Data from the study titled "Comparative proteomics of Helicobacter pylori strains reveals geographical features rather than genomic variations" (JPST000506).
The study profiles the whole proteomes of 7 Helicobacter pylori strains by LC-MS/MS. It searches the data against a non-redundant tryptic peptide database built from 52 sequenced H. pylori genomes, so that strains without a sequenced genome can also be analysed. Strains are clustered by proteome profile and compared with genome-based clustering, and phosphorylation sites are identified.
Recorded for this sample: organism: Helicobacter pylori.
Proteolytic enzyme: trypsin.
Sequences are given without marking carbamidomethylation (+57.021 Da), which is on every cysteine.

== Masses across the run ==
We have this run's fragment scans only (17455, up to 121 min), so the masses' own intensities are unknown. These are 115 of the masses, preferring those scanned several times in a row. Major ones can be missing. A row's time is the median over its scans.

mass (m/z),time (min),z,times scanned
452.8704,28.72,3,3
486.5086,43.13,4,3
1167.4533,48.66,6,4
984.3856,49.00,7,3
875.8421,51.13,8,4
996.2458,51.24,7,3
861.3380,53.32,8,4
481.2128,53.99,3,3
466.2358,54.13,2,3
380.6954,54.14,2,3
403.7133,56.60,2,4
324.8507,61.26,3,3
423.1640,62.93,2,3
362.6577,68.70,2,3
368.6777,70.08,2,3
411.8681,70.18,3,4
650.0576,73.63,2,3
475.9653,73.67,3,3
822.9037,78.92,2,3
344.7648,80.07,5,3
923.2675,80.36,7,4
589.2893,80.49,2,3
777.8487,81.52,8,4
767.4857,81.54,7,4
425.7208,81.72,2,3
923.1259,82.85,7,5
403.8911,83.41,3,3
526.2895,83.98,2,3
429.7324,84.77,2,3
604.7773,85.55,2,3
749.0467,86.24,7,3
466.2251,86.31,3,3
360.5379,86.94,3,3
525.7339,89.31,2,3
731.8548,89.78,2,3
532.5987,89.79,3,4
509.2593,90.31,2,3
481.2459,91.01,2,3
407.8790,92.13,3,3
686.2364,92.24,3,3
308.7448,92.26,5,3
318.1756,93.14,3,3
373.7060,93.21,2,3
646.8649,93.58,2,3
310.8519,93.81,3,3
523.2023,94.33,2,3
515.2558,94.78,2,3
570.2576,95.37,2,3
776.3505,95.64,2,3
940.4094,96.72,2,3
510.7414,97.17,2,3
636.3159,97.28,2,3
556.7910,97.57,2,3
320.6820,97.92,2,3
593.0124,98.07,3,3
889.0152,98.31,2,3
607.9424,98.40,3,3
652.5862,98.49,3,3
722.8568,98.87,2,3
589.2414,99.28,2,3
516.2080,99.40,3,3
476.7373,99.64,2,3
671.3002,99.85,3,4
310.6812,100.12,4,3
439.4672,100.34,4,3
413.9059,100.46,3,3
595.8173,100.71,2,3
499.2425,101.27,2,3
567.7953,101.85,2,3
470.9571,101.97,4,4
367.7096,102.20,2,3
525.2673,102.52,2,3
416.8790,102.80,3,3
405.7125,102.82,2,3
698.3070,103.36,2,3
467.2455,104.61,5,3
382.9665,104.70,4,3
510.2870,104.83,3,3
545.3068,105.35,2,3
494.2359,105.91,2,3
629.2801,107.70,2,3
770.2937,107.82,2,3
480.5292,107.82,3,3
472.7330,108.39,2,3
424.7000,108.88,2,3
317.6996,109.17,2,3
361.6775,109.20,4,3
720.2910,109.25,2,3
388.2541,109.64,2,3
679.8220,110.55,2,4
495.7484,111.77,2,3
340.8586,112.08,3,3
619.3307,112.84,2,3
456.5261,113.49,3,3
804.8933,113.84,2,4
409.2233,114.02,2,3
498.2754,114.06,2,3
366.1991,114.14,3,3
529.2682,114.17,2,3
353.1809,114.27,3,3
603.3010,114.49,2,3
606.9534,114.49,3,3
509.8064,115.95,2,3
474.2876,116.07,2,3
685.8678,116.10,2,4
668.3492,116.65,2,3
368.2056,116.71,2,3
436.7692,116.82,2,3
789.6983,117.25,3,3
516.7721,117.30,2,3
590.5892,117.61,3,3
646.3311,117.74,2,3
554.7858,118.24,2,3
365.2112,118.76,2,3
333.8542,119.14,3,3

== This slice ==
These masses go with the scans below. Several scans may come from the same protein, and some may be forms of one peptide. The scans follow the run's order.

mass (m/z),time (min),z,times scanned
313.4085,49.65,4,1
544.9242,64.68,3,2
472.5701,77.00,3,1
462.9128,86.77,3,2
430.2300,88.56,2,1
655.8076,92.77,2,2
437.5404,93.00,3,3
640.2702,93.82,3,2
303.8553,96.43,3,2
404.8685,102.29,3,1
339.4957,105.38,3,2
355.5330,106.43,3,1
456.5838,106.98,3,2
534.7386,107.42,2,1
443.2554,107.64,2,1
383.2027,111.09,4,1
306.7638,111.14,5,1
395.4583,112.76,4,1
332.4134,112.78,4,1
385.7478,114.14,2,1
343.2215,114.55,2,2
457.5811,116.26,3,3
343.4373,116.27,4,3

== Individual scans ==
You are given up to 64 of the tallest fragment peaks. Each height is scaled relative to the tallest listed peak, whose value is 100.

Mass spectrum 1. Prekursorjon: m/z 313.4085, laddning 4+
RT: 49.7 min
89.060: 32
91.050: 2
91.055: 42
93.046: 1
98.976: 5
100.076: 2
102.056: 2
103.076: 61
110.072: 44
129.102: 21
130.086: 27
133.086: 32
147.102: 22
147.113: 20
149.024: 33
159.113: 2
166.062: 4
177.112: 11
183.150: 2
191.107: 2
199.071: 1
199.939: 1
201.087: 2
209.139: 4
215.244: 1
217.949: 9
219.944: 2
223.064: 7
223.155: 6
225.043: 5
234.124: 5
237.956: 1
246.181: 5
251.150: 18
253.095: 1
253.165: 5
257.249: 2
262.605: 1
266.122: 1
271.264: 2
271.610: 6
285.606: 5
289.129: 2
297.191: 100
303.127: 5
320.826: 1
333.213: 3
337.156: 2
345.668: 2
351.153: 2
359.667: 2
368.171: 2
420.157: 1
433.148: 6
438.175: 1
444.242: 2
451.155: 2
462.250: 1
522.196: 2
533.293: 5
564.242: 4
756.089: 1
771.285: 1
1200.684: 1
Assignment: LHQSDHAESVK (prob. 99%)
From: a variant or close relative of Peptide methionine sulfoxide reductase MsrA/MsrB (msrAB, O25011)
Fragment matches: [(147.113, "y1"), (246.181, "y2"), (333.213, "y3"), (533.293, "y5"), (251.150, "b2"), (359.667, "b6²⁺"), (129.102, "y1-H2O"), (130.086, "y1-NH3"), (444.242, "y4-H2O"), (564.242, "b5-NH3"), (351.153, "b6-NH3²⁺"), (223.155, "a2"), (102.056, "imm E"), (110.072, "imm H")]

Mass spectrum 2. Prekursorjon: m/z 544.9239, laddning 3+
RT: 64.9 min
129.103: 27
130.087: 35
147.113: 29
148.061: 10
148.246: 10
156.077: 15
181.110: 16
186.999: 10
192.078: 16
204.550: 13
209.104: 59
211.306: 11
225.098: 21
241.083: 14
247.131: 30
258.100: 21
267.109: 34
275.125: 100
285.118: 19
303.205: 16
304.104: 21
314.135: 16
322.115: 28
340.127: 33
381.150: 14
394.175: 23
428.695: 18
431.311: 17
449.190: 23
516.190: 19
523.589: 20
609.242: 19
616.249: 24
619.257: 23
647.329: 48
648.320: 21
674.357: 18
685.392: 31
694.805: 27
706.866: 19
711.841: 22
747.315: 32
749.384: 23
Assignment: DSHHAAQHGM[+15.9949]ELGVK (prob. 99%)
From: HopQ (hopQ, Q3KRX2)
Fragment matches: [(147.113, "y1"), (303.205, "y3"), (749.384, "y7"), (647.329, "y12²⁺"), (340.127, "b3"), (619.257, "b6"), (747.315, "b7"), (609.242, "b11²⁺"), (129.103, "y1-H2O"), (130.087, "y1-NH3"), (674.357, "y6-H2O"), (685.392, "y7-CH4SO"), (322.115, "b3-H2O"), (523.589, "p-CH4SO³⁺")]

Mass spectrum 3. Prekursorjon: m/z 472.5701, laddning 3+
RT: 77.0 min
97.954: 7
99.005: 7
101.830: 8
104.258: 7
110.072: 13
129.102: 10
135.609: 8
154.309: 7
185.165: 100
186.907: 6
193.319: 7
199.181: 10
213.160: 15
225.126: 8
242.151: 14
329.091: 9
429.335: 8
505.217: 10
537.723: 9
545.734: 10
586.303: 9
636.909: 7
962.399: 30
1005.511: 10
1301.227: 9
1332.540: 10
Assignment: VIIQDNM[+15.9949]HSNTK (prob. 90%)
From: Flagellar hook-associated protein FlgL (flgL, A0AAW9KUA9)
Fragment matches: [(586.303, "y5"), (962.399, "y8"), (545.734, "y9²⁺"), (213.160, "b2"), (129.102, "y1-H2O"), (185.165, "a2"), (242.151, "internal IQ"), (110.072, "imm H")]

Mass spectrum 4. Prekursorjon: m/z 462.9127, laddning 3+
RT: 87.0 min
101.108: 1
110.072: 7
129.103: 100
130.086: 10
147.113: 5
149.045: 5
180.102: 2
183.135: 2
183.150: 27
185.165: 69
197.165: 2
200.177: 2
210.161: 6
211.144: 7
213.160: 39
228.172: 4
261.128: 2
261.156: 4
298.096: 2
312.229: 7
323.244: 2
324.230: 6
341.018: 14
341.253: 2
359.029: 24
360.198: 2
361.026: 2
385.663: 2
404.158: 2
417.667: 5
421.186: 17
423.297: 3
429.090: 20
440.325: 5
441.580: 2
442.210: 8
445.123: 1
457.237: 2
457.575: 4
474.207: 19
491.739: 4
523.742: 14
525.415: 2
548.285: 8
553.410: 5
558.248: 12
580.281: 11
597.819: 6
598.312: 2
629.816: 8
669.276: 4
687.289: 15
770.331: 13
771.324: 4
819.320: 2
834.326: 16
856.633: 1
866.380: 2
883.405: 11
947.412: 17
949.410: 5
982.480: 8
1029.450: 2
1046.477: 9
Assignment: KVIVIM[+15.9949]EHCNK (prob. 99%)
From: Succinyl-CoA:3-ketoacid coenzyme A transferase subunit B (scoB, P56007)
Fragment matches: [(147.113, "y1"), (261.156, "y2"), (421.186, "y3"), (558.248, "y4"), (687.289, "y5"), (834.326, "y6"), (417.667, "y6²⁺"), (947.412, "y7"), (474.207, "y7²⁺"), (1046.477, "y8"), (523.742, "y8²⁺"), (580.281, "y9²⁺"), (629.816, "y10²⁺"), (228.172, "b2"), (341.253, "b3"), (440.325, "b4"), (553.410, "b5"), (129.103, "y1-H2O"), (130.086, "y1-NH3"), (404.158, "y3-NH3"), (669.276, "y5-H2O"), (770.331, "y6-CH4SO"), (883.405, "y7-CH4SO"), (442.210, "y7-CH4SO²⁺"), (982.480, "y8-CH4SO"), (1029.450, "y8-NH3"), (548.285, "y9-CH4SO²⁺"), (597.819, "y10-CH4SO²⁺"), (210.161, "b2-H2O"), (211.144, "b2-NH3"), (323.244, "b3-H2O"), (324.230, "b3-NH3"), (423.297, "b4-NH3"), (101.108, "a1"), (200.177, "a2"), (525.415, "a5"), (441.580, "p-CH4SO³⁺"), (457.237, "p-NH3³⁺"), (312.229, "internal VIV"), (360.198, "internal VIM[+15.9949]"), (110.072, "imm H")]

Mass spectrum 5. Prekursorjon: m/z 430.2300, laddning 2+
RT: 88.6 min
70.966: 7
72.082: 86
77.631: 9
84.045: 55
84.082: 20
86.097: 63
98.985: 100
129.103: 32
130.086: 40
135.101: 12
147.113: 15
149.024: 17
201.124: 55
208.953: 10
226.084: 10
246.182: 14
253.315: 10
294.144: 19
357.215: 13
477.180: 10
Assignment: none found

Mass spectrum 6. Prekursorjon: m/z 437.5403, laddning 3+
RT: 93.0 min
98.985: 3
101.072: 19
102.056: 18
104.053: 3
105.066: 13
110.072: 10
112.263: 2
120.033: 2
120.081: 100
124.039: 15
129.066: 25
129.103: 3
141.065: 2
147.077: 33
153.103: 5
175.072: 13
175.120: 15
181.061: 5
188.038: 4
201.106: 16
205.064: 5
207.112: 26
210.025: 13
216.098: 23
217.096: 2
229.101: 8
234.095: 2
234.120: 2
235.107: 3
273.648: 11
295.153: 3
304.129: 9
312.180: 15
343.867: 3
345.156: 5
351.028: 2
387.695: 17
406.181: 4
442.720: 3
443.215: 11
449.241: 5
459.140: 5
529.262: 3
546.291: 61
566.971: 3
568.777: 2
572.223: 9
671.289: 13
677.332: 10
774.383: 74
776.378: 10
Assignment: SSFSQPMPHHR (prob. 99%)
From: Alanine--glyoxylate aminotransferase family protein (F7218_05290, A0A7K1P0P3)
Fragment matches: [(175.120, "y1"), (312.180, "y2"), (449.241, "y3"), (546.291, "y4"), (273.648, "y4²⁺"), (677.332, "y5"), (774.383, "y6"), (387.695, "y6²⁺"), (568.777, "y9²⁺"), (175.072, "b2"), (295.153, "y2-NH3"), (529.262, "y4-NH3"), (443.215, "y7-NH3²⁺"), (304.129, "b3-H2O"), (147.077, "a2"), (201.106, "internal PM-CO"), (207.112, "internal SF-CO"), (216.098, "internal SQ"), (217.096, "internal SF-H2O"), (229.101, "internal PM"), (235.107, "internal SF"), (101.072, "imm Q"), (104.053, "imm M"), (110.072, "imm H"), (120.081, "imm F")]

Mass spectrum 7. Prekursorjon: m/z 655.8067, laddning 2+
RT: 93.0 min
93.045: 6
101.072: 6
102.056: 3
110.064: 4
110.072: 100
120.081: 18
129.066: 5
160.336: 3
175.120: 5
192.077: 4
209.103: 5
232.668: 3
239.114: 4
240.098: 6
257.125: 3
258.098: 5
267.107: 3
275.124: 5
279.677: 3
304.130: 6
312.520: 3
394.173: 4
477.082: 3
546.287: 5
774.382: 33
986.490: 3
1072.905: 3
Same neutral mass as scan 6, at another charge and at about the same time. Recurring here: scan 6's y1, y4 and y6.
Assignment: SSFSQPMPHHR (prob. 90%)
From: Alanine--glyoxylate aminotransferase family protein (F7218_05290, A0A7K1P0P3)
Fragment matches: [(175.120, "y1"), (546.287, "y4"), (774.382, "y6"), (304.130, "b3-H2O"), (275.124, "internal HH"), (101.072, "imm Q"), (110.072, "imm H"), (120.081, "imm F")]

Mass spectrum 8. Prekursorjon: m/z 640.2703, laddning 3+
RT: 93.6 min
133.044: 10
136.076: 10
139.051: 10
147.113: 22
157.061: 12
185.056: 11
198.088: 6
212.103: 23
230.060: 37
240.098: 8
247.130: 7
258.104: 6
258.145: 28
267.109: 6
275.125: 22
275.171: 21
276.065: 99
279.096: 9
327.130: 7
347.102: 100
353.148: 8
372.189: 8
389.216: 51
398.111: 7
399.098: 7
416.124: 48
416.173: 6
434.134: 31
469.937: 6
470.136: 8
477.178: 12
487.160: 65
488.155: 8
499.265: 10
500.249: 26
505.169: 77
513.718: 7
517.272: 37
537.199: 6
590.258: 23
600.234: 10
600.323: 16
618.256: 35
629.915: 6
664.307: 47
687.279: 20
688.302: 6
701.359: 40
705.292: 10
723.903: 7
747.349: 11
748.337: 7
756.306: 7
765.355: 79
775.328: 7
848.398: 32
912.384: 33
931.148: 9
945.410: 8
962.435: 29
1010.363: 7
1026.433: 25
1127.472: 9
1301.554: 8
Assignment: CDASAISSTNM[+15.9949]TM[+15.9949]QNQK (prob. 99%)
From: HopQ (hopQ, Q3KRX2)
Fragment matches: [(147.113, "y1"), (275.171, "y2"), (389.216, "y3"), (517.272, "y4"), (664.307, "y5"), (765.355, "y6"), (912.384, "y7"), (1026.433, "y8"), (513.718, "y8²⁺"), (1127.472, "y9"), (1301.554, "y11"), (276.065, "b2"), (347.102, "b3"), (434.134, "b4"), (505.169, "b5"), (618.256, "b6"), (705.292, "b7"), (258.145, "y2-NH3"), (372.189, "y3-NH3"), (499.265, "y4-H2O"), (500.249, "y4-NH3"), (701.359, "y6-CH4SO"), (747.349, "y6-H2O"), (748.337, "y6-NH3"), (848.398, "y7-CH4SO"), (962.435, "y8-CH4SO"), (416.124, "b4-H2O"), (487.160, "b5-H2O"), (687.279, "b7-H2O"), (133.044, "a1"), (477.178, "a5"), (590.258, "a6")]

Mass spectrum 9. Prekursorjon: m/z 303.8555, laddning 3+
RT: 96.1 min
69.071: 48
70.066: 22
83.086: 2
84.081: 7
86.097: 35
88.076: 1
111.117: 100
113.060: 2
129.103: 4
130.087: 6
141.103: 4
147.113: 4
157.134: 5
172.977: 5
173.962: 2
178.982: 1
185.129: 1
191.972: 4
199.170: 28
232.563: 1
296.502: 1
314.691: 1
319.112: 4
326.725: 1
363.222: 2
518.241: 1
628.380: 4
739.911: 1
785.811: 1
Assignment: IAPPLRDK (prob. 90%)
From: Dihydroorotase family protein (HK440_02220, A0AAE7AMY3)
Fragment matches: [(147.113, "y1"), (628.380, "y5"), (314.691, "y5²⁺"), (363.222, "y6²⁺"), (185.129, "b2"), (129.103, "y1-H2O"), (130.087, "y1-NH3"), (157.134, "a2"), (70.066, "imm P"), (84.081, "imm K-NH3"), (86.097, "imm L/I")]

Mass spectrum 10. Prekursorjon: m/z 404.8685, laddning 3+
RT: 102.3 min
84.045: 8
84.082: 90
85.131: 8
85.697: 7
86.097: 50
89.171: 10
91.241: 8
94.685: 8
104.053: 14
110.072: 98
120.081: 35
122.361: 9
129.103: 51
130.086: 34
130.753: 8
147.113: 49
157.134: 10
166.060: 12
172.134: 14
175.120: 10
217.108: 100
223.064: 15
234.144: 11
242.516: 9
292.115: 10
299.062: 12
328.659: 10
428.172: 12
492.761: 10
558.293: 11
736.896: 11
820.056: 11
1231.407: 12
Assignment: no peptide assigned

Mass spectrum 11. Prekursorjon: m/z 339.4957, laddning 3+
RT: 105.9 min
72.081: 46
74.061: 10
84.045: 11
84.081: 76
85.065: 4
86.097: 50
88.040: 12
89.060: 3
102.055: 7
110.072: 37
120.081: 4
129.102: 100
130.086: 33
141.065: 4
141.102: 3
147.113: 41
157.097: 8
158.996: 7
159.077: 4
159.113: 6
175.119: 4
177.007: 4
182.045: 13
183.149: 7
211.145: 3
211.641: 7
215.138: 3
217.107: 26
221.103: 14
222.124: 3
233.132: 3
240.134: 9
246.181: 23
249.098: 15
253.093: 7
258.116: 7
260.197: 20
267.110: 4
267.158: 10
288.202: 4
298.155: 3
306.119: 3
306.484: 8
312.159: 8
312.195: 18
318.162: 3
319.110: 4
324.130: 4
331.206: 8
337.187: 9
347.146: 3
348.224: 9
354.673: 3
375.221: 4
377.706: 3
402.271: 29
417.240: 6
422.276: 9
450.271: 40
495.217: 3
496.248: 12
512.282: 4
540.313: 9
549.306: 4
Assignment: DM[+15.9949]LEHDLK (prob. 98%)
From: a variant or close relative of GDP-mannose 4,6-dehydratase (gmd, A0ABD6HI03)
Fragment matches: [(147.113, "y1"), (74.061, "y1²⁺"), (260.197, "y2"), (375.221, "y3"), (512.282, "y4"), (377.706, "y6²⁺"), (129.102, "y1-H2O"), (130.086, "y1-NH3"), (312.159, "y5-H2O²⁺"), (88.040, "a1"), (318.162, "p-CH4SO³⁺"), (495.217, "internal LEHD"), (84.045, "imm E-H2O"), (84.081, "imm K-NH3"), (86.097, "imm L/I"), (102.055, "imm E"), (110.072, "imm H")]

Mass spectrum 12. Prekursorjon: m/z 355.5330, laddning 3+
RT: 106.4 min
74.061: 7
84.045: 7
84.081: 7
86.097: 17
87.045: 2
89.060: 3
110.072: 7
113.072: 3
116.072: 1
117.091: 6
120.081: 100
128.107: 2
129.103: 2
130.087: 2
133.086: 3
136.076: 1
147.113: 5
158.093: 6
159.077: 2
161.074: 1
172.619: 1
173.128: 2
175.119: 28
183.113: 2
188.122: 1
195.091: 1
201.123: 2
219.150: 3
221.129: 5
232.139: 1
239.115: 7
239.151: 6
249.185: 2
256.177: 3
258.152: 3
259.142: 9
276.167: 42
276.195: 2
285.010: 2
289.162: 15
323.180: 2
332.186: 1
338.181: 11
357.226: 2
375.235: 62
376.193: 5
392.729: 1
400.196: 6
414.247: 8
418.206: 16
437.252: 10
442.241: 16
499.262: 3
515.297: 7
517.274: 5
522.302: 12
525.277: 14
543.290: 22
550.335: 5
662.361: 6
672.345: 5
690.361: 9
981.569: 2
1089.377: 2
Assignment: VRGETFVTR (prob. 99%)
From: GDP-mannose 4,6-dehydratase (gmd, A0ABD6HI03)
Fragment matches: [(175.119, "y1"), (276.167, "y2"), (375.235, "y3"), (188.122, "y3²⁺"), (522.302, "y4"), (256.177, "b2"), (442.241, "b4"), (543.290, "b5"), (690.361, "b6"), (158.093, "y1-NH3"), (259.142, "y2-NH3"), (357.226, "y3-H2O"), (239.151, "b2-NH3"), (120.081, "b2-NH3²⁺"), (525.277, "b5-H2O"), (672.345, "b6-H2O"), (414.247, "a4"), (515.297, "a5"), (662.361, "a6"), (173.128, "internal VT-CO"), (183.113, "internal VT-H2O"), (201.123, "internal VT"), (74.061, "imm T"), (84.045, "imm E-H2O")]

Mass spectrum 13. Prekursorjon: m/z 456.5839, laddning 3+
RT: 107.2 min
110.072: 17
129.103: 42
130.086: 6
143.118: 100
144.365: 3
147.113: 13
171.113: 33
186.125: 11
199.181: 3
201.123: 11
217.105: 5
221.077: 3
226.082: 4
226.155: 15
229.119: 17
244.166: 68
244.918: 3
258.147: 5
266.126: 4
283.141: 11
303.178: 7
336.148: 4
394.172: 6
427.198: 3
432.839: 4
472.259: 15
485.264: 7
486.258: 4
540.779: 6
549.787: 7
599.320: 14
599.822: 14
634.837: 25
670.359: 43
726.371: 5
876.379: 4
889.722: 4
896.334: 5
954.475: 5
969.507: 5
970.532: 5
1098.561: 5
Assignment: VAVENGKPTPMPK (prob. 99%)
From: Protein VdlD (vdlD, P0A0Q7)
Fragment matches: [(147.113, "y1"), (244.166, "y2"), (472.259, "y4"), (670.359, "y6"), (485.264, "y9²⁺"), (1098.561, "y10"), (549.787, "y10²⁺"), (599.320, "y11²⁺"), (634.837, "y12²⁺"), (171.113, "b2"), (129.103, "y1-H2O"), (130.086, "y1-NH3"), (226.155, "y2-H2O"), (540.779, "y10-H2O²⁺"), (143.118, "a2"), (186.125, "internal GK"), (201.123, "internal VE-CO"), (229.119, "internal VE"), (427.198, "internal PTPM"), (599.822, "y11²⁺ M+1")]

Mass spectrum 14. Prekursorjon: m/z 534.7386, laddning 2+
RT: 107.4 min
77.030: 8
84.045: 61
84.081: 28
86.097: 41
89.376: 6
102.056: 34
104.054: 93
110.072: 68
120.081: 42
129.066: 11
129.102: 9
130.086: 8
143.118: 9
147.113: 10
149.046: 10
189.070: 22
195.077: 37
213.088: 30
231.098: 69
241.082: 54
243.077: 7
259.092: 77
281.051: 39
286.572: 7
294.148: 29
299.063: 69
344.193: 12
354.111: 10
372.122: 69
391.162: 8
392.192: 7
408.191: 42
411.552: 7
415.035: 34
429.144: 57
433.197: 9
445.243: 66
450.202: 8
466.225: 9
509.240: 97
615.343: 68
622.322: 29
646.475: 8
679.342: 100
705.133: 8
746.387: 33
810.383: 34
Assignment: EEMGLTNM[+15.9949]K (prob. 99%)
From: Phosphoenolpyruvate synthase (ppsA, Q9ZMV4)
Fragment matches: [(147.113, "y1"), (294.148, "y2"), (408.191, "y3"), (509.240, "y4"), (622.322, "y5"), (679.342, "y6"), (810.383, "y7"), (259.092, "b2"), (129.102, "y1-H2O"), (130.086, "y1-NH3"), (344.193, "y3-CH4SO"), (391.162, "y3-NH3"), (445.243, "y4-CH4SO"), (615.343, "y6-CH4SO"), (746.387, "y7-CH4SO"), (241.082, "b2-H2O"), (372.122, "b3-H2O"), (429.144, "b4-H2O"), (102.056, "a1"), (231.098, "a2"), (189.070, "internal MG"), (84.045, "imm E-H2O"), (84.081, "imm K-NH3"), (86.097, "imm L/I"), (104.054, "imm M")]

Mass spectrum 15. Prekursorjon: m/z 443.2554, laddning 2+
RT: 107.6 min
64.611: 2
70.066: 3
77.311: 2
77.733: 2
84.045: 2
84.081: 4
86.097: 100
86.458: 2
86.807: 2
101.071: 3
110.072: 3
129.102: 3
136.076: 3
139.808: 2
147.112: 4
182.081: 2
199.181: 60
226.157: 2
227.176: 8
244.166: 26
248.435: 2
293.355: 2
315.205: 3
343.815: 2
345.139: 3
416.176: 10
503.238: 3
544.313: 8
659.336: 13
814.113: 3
Assignment: LLDTQAPK (prob. 85%)
From: DEAD-box ATP-dependent RNA helicase RhpA (rhpA, O25029)
Fragment matches: [(147.112, "y1"), (244.166, "y2"), (315.205, "y3"), (544.313, "y5"), (659.336, "y6"), (227.176, "b2"), (129.102, "y1-H2O"), (226.157, "y2-H2O"), (199.181, "a2"), (345.139, "internal DTQ"), (416.176, "internal DTQA"), (70.066, "imm P"), (84.045, "imm Q-NH3"), (84.081, "imm K-NH3"), (86.097, "imm L/I"), (101.071, "imm Q")]

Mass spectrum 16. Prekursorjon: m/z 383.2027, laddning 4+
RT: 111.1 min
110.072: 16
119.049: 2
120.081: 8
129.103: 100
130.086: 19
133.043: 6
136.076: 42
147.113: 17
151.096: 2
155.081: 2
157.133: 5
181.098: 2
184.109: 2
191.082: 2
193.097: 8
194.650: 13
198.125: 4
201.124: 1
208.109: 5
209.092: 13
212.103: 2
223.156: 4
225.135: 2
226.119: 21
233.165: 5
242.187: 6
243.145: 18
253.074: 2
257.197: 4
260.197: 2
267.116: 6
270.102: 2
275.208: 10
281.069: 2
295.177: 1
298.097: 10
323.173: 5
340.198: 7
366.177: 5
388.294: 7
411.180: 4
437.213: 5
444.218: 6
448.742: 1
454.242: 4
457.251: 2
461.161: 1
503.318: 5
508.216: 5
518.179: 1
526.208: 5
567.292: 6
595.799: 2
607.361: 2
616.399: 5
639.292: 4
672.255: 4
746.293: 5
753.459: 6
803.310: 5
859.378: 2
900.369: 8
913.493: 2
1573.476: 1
Assignment: KNPGGYCHIDLKK (prob. 99%)
From: a variant or close relative of Peptide methionine sulfoxide reductase MsrA/MsrB (msrAB, O25011)
Fragment matches: [(147.113, "y1"), (275.208, "y2"), (388.294, "y3"), (194.650, "y3²⁺"), (503.318, "y4"), (616.399, "y5"), (753.459, "y6"), (913.493, "y7"), (457.251, "y7²⁺"), (567.292, "y9²⁺"), (595.799, "y10²⁺"), (243.145, "b2"), (340.198, "b3"), (454.242, "b5"), (129.103, "y1-H2O"), (130.086, "y1-NH3"), (257.197, "y2-H2O"), (448.742, "y7-NH3²⁺"), (225.135, "b2-H2O"), (226.119, "b2-NH3"), (323.173, "b3-NH3"), (437.213, "b5-NH3"), (155.081, "internal PG"), (184.109, "internal NP-CO"), (212.103, "internal NP"), (242.187, "internal LK"), (270.102, "internal CH-CO"), (298.097, "internal CH"), (366.177, "internal HID"), (411.180, "internal CHI"), (461.161, "internal YCH"), (518.179, "internal GYCH"), (526.208, "internal CHID"), (672.255, "internal PGGYCH"), (110.072, "imm H"), (133.043, "imm C(cam)"), (136.076, "imm Y")]

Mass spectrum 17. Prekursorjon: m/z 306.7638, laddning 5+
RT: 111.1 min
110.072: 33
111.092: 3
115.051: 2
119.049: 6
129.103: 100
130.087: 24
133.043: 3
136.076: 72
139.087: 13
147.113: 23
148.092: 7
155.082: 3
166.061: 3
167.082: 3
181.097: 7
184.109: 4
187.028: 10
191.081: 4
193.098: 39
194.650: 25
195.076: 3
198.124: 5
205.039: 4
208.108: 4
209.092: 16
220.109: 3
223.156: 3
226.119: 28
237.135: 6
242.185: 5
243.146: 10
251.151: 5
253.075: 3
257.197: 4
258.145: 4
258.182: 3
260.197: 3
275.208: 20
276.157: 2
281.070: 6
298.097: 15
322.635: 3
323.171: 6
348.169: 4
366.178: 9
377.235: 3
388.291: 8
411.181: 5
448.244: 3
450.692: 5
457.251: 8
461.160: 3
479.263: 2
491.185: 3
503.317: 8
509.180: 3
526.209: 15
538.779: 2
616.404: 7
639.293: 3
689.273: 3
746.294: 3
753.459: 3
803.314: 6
Same neutral mass as scan 16, at another charge and at about the same time. Recurring here: that scan's y1, y2, y3, y3²⁺, y4, y5, y6 and y7²⁺.
Assignment: KNPGGYCHIDLKK (prob. 99%)
From: a variant or close relative of Peptide methionine sulfoxide reductase MsrA/MsrB (msrAB, O25011)
Fragment matches: [(147.113, "y1"), (275.208, "y2"), (388.291, "y3"), (194.650, "y3²⁺"), (503.317, "y4"), (616.404, "y5"), (753.459, "y6"), (377.235, "y6²⁺"), (457.251, "y7²⁺"), (538.779, "y8²⁺"), (243.146, "b2"), (129.103, "y1-H2O"), (130.087, "y1-NH3"), (257.197, "y2-H2O"), (258.182, "y2-NH3"), (448.244, "y7-H2O²⁺"), (226.119, "b2-NH3"), (323.171, "b3-NH3"), (115.051, "internal GG"), (155.082, "internal PG"), (223.156, "internal HI-CO"), (242.185, "internal LK"), (251.151, "internal HI"), (298.097, "internal CH"), (366.178, "internal HID"), (411.181, "internal CHI"), (461.160, "internal YCH"), (479.263, "internal HIDL"), (526.209, "internal CHID"), (110.072, "imm H"), (133.043, "imm C(cam)"), (136.076, "imm Y")]

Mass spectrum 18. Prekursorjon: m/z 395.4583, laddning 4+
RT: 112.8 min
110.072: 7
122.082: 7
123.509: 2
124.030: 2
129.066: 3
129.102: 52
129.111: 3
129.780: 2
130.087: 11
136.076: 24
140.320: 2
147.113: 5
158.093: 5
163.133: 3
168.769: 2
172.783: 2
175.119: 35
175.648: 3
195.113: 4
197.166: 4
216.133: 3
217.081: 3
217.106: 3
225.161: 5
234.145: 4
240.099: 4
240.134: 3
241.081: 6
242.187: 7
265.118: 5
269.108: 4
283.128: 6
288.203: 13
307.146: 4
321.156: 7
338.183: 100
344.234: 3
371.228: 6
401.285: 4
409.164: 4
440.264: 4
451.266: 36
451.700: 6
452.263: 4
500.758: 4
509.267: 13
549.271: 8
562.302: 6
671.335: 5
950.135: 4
Assignment: KLEQEKDEQLYR (prob. 99%)
From: TolC family protein (B0X41_04860, A0AB36KC97)
Fragment matches: [(175.119, "y1"), (338.183, "y2"), (451.266, "y3"), (242.187, "b2"), (371.228, "b3"), (158.093, "y1-NH3"), (321.156, "y2-NH3"), (562.302, "y4-NH3"), (225.161, "b2-NH3"), (136.076, "imm Y")]

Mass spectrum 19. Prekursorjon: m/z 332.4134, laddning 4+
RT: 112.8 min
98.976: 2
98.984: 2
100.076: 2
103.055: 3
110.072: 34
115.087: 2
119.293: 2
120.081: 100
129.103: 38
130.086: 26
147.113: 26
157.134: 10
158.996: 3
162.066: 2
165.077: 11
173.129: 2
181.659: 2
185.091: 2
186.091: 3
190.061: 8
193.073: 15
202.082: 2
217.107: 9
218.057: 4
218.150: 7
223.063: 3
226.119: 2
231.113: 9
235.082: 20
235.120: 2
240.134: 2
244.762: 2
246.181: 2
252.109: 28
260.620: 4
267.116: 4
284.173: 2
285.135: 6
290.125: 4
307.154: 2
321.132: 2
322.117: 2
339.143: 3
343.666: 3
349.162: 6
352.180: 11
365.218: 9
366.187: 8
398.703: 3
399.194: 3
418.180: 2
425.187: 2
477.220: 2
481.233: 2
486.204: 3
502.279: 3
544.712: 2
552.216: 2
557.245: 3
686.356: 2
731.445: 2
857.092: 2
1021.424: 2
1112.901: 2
Assignment: NHPQFSNHFAK (prob. 99%)
From: Carbonic anhydrase (AM496_02555, A0ABD4B6U5)
Fragment matches: [(147.113, "y1"), (218.150, "y2"), (365.218, "y3"), (502.279, "y4"), (352.180, "y6²⁺"), (235.120, "y6³⁺"), (252.109, "b2"), (349.162, "b3"), (477.220, "b4"), (129.103, "y1-H2O"), (130.086, "y1-NH3"), (343.666, "y6-NH3²⁺"), (481.233, "y8-NH3²⁺"), (235.082, "b2-NH3"), (202.082, "internal SN"), (226.119, "internal PQ"), (285.135, "internal HF"), (321.132, "internal SNH-H2O"), (339.143, "internal SNH"), (110.072, "imm H"), (120.081, "imm F")]

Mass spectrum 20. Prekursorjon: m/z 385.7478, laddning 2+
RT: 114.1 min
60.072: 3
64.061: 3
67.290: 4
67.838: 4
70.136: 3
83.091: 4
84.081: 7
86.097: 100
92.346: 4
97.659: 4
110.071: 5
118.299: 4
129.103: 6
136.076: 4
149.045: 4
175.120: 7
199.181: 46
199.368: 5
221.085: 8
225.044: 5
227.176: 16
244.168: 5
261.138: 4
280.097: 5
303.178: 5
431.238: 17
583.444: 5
Assignment: IIIQGAR (prob. 50%)
From: UvrABC system protein A (uvrA, Q9ZLD6), if the peptide is right
Fragment matches: [(175.120, "y1"), (303.178, "y3"), (431.238, "y4"), (227.176, "b2"), (199.181, "a2"), (86.097, "imm L/I")]

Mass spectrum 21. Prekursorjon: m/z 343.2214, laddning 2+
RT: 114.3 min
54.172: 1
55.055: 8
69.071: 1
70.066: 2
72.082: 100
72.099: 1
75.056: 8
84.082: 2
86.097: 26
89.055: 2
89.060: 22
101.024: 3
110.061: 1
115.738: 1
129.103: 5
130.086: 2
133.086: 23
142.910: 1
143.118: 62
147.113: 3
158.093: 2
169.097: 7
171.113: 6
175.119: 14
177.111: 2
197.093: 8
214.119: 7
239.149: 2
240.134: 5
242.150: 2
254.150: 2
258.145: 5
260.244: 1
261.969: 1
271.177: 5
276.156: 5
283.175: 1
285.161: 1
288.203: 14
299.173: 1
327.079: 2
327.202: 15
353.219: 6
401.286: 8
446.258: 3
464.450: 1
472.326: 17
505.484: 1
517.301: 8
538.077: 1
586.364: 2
Assignment: GIGGILR (prob. 30%)
From: Putative (jhp_0587, Q9ZLJ2), if the peptide is right
Fragment matches: [(175.119, "y1"), (288.203, "y2"), (401.286, "y3"), (171.113, "b2"), (285.161, "b4"), (158.093, "y1-NH3"), (271.177, "y2-NH3"), (143.118, "a2"), (86.097, "imm L/I")]

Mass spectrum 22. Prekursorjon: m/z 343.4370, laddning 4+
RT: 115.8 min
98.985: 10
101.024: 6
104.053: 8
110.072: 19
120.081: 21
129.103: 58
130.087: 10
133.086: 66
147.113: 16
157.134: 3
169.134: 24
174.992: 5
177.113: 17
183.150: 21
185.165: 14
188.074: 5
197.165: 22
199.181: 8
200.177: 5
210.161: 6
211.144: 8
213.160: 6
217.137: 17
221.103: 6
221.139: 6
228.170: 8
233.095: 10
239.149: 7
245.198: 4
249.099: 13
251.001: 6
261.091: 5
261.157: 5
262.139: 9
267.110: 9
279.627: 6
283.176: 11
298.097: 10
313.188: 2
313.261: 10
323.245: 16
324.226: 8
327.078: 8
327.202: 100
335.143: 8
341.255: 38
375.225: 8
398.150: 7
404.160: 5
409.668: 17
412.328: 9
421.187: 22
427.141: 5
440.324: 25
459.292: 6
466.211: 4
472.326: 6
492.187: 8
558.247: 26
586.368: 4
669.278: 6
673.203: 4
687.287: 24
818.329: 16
Relative to scan 4, the neutral mass is about 16.00 Da lighter. The peaks in common include that scan's b2, b3, b4, y1, y2, y3, y4 and y5. Shifted by that mass, divided by the ion's charge: that scan's y6 to 818.329, y6²⁺ to 409.668, y7²⁺ to 466.211.
Assignment: KVIVIMEHCNK (prob. 99%)
From: Succinyl-CoA:3-ketoacid coenzyme A transferase subunit B (scoB, P56007)
Fragment matches: [(147.113, "y1"), (261.157, "y2"), (421.187, "y3"), (558.247, "y4"), (279.627, "y4²⁺"), (687.287, "y5"), (818.329, "y6"), (409.668, "y6²⁺"), (466.211, "y7²⁺"), (228.170, "b2"), (341.255, "b3"), (440.324, "b4"), (129.103, "y1-H2O"), (130.087, "y1-NH3"), (404.160, "y3-NH3"), (669.278, "y5-H2O"), (335.143, "y5-H2O²⁺"), (210.161, "b2-H2O"), (211.144, "b2-NH3"), (323.245, "b3-H2O"), (324.226, "b3-NH3"), (200.177, "a2"), (313.261, "a3"), (412.328, "a4"), (398.150, "internal MEH"), (427.141, "internal EHC"), (104.053, "imm M"), (110.072, "imm H")]

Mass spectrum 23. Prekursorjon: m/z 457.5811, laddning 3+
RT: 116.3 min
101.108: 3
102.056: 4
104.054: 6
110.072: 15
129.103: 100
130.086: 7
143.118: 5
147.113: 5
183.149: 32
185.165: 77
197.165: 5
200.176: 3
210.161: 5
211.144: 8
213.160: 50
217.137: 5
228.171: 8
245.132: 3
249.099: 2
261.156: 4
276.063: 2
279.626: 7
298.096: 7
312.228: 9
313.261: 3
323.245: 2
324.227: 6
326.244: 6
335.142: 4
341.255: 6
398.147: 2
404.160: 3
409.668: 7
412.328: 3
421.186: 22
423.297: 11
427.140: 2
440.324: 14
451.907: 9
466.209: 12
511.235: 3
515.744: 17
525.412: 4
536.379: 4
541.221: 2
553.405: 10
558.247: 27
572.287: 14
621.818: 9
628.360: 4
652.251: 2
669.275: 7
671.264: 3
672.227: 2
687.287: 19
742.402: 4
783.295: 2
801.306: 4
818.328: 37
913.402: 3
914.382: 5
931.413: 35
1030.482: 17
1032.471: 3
The same neutral mass as scan 22, in a different charge state and at about the same time. Recurring here: that scan's y2, y3, y4, y4²⁺, y5, y6, y6²⁺ and y7²⁺.
Assignment: KVIVIMEHCNK (prob. 99%)
From: Succinyl-CoA:3-ketoacid coenzyme A transferase subunit B (scoB, P56007)
Fragment matches: [(147.113, "y1"), (261.156, "y2"), (421.186, "y3"), (558.247, "y4"), (279.626, "y4²⁺"), (687.287, "y5"), (818.328, "y6"), (409.668, "y6²⁺"), (931.413, "y7"), (466.209, "y7²⁺"), (1030.482, "y8"), (515.744, "y8²⁺"), (572.287, "y9²⁺"), (621.818, "y10²⁺"), (228.171, "b2"), (341.255, "b3"), (440.324, "b4"), (553.405, "b5"), (129.103, "y1-H2O"), (130.086, "y1-NH3"), (404.160, "y3-NH3"), (541.221, "y4-NH3"), (669.275, "y5-H2O"), (335.142, "y5-H2O²⁺"), (801.306, "y6-NH3"), (913.402, "y7-H2O"), (914.382, "y7-NH3"), (210.161, "b2-H2O"), (211.144, "b2-NH3"), (323.245, "b3-H2O"), (324.227, "b3-NH3"), (423.297, "b4-NH3"), (536.379, "b5-NH3"), (101.108, "a1"), (200.176, "a2"), (313.261, "a3"), (412.328, "a4"), (525.412, "a5"), (451.907, "p-NH3³⁺"), (185.165, "internal VI-CO"), (213.160, "internal VI"), (217.137, "internal IM-CO"), (245.132, "internal IM"), (298.096, "internal HC"), (312.228, "internal VIV"), (326.244, "internal IVI"), (398.147, "internal MEH"), (427.140, "internal EHC"), (511.235, "internal IMEH"), (102.056, "imm E"), (104.054, "imm M"), (110.072, "imm H")]

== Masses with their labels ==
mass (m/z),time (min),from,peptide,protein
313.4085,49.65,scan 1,LHQSDHAESVK,a variant or close relative of msrAB
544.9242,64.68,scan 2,DSHHAAQHGM[+15.9949]ELGVK,hopQ
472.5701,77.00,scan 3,VIIQDNM[+15.9949]HSNTK,flgL
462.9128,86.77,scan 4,KVIVIM[+15.9949]EHCNK,scoB
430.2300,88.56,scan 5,no label,-
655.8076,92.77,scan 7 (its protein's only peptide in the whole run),SSFSQPMPHHR,Alanine--glyoxylate aminotransferase family protein (A0A7K1P0P3) (rests on one peptide)
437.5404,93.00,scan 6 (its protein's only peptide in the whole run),SSFSQPMPHHR,Alanine--glyoxylate aminotransferase family protein (A0A7K1P0P3) (rests on one peptide)
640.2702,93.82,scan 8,CDASAISSTNM[+15.9949]TM[+15.9949]QNQK,hopQ
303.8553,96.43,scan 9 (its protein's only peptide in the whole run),IAPPLRDK,Dihydroorotase family protein (A0AAE7AMY3) (rests on one peptide)
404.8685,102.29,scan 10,no label,-
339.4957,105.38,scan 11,DM[+15.9949]LEHDLK,a variant or close relative of gmd
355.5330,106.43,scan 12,VRGETFVTR,gmd
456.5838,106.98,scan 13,VAVENGKPTPMPK,vdlD
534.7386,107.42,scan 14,EEMGLTNM[+15.9949]K,ppsA
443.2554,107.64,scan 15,LLDTQAPK,rhpA
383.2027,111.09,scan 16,KNPGGYCHIDLKK,a variant or close relative of msrAB
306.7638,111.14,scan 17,KNPGGYCHIDLKK,a variant or close relative of msrAB
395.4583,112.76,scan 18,KLEQEKDEQLYR,TolC family protein (A0AB36KC97)
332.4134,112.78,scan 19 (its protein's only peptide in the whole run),NHPQFSNHFAK,Carbonic anhydrase (A0ABD4B6U5) (rests on one peptide)
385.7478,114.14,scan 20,IIIQGAR (only a guess),"uvrA, if the peptide is right"
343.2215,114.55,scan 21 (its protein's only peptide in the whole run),GIGGILR (only a guess),"Putative (Q9ZLJ2), if the peptide is right (rests on one peptide)"
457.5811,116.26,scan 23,KVIVIMEHCNK,scoB
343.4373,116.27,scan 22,KVIVIMEHCNK,scoB

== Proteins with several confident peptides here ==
- Scans 1, 16 and 17: 2 peptides of Peptide methionine sulfoxide reductase MsrA/MsrB (msrAB, O25011) or of its close relatives.
- Scans 2 and 8: 2 peptides of HopQ (hopQ, Q3KRX2). These scans cover residues 381-397 and 594-608 of its 640 residues.
- Scans 11 and 12: 2 peptides of GDP-mannose 4,6-dehydratase (gmd, A0ABD6HI03) or of its close relatives.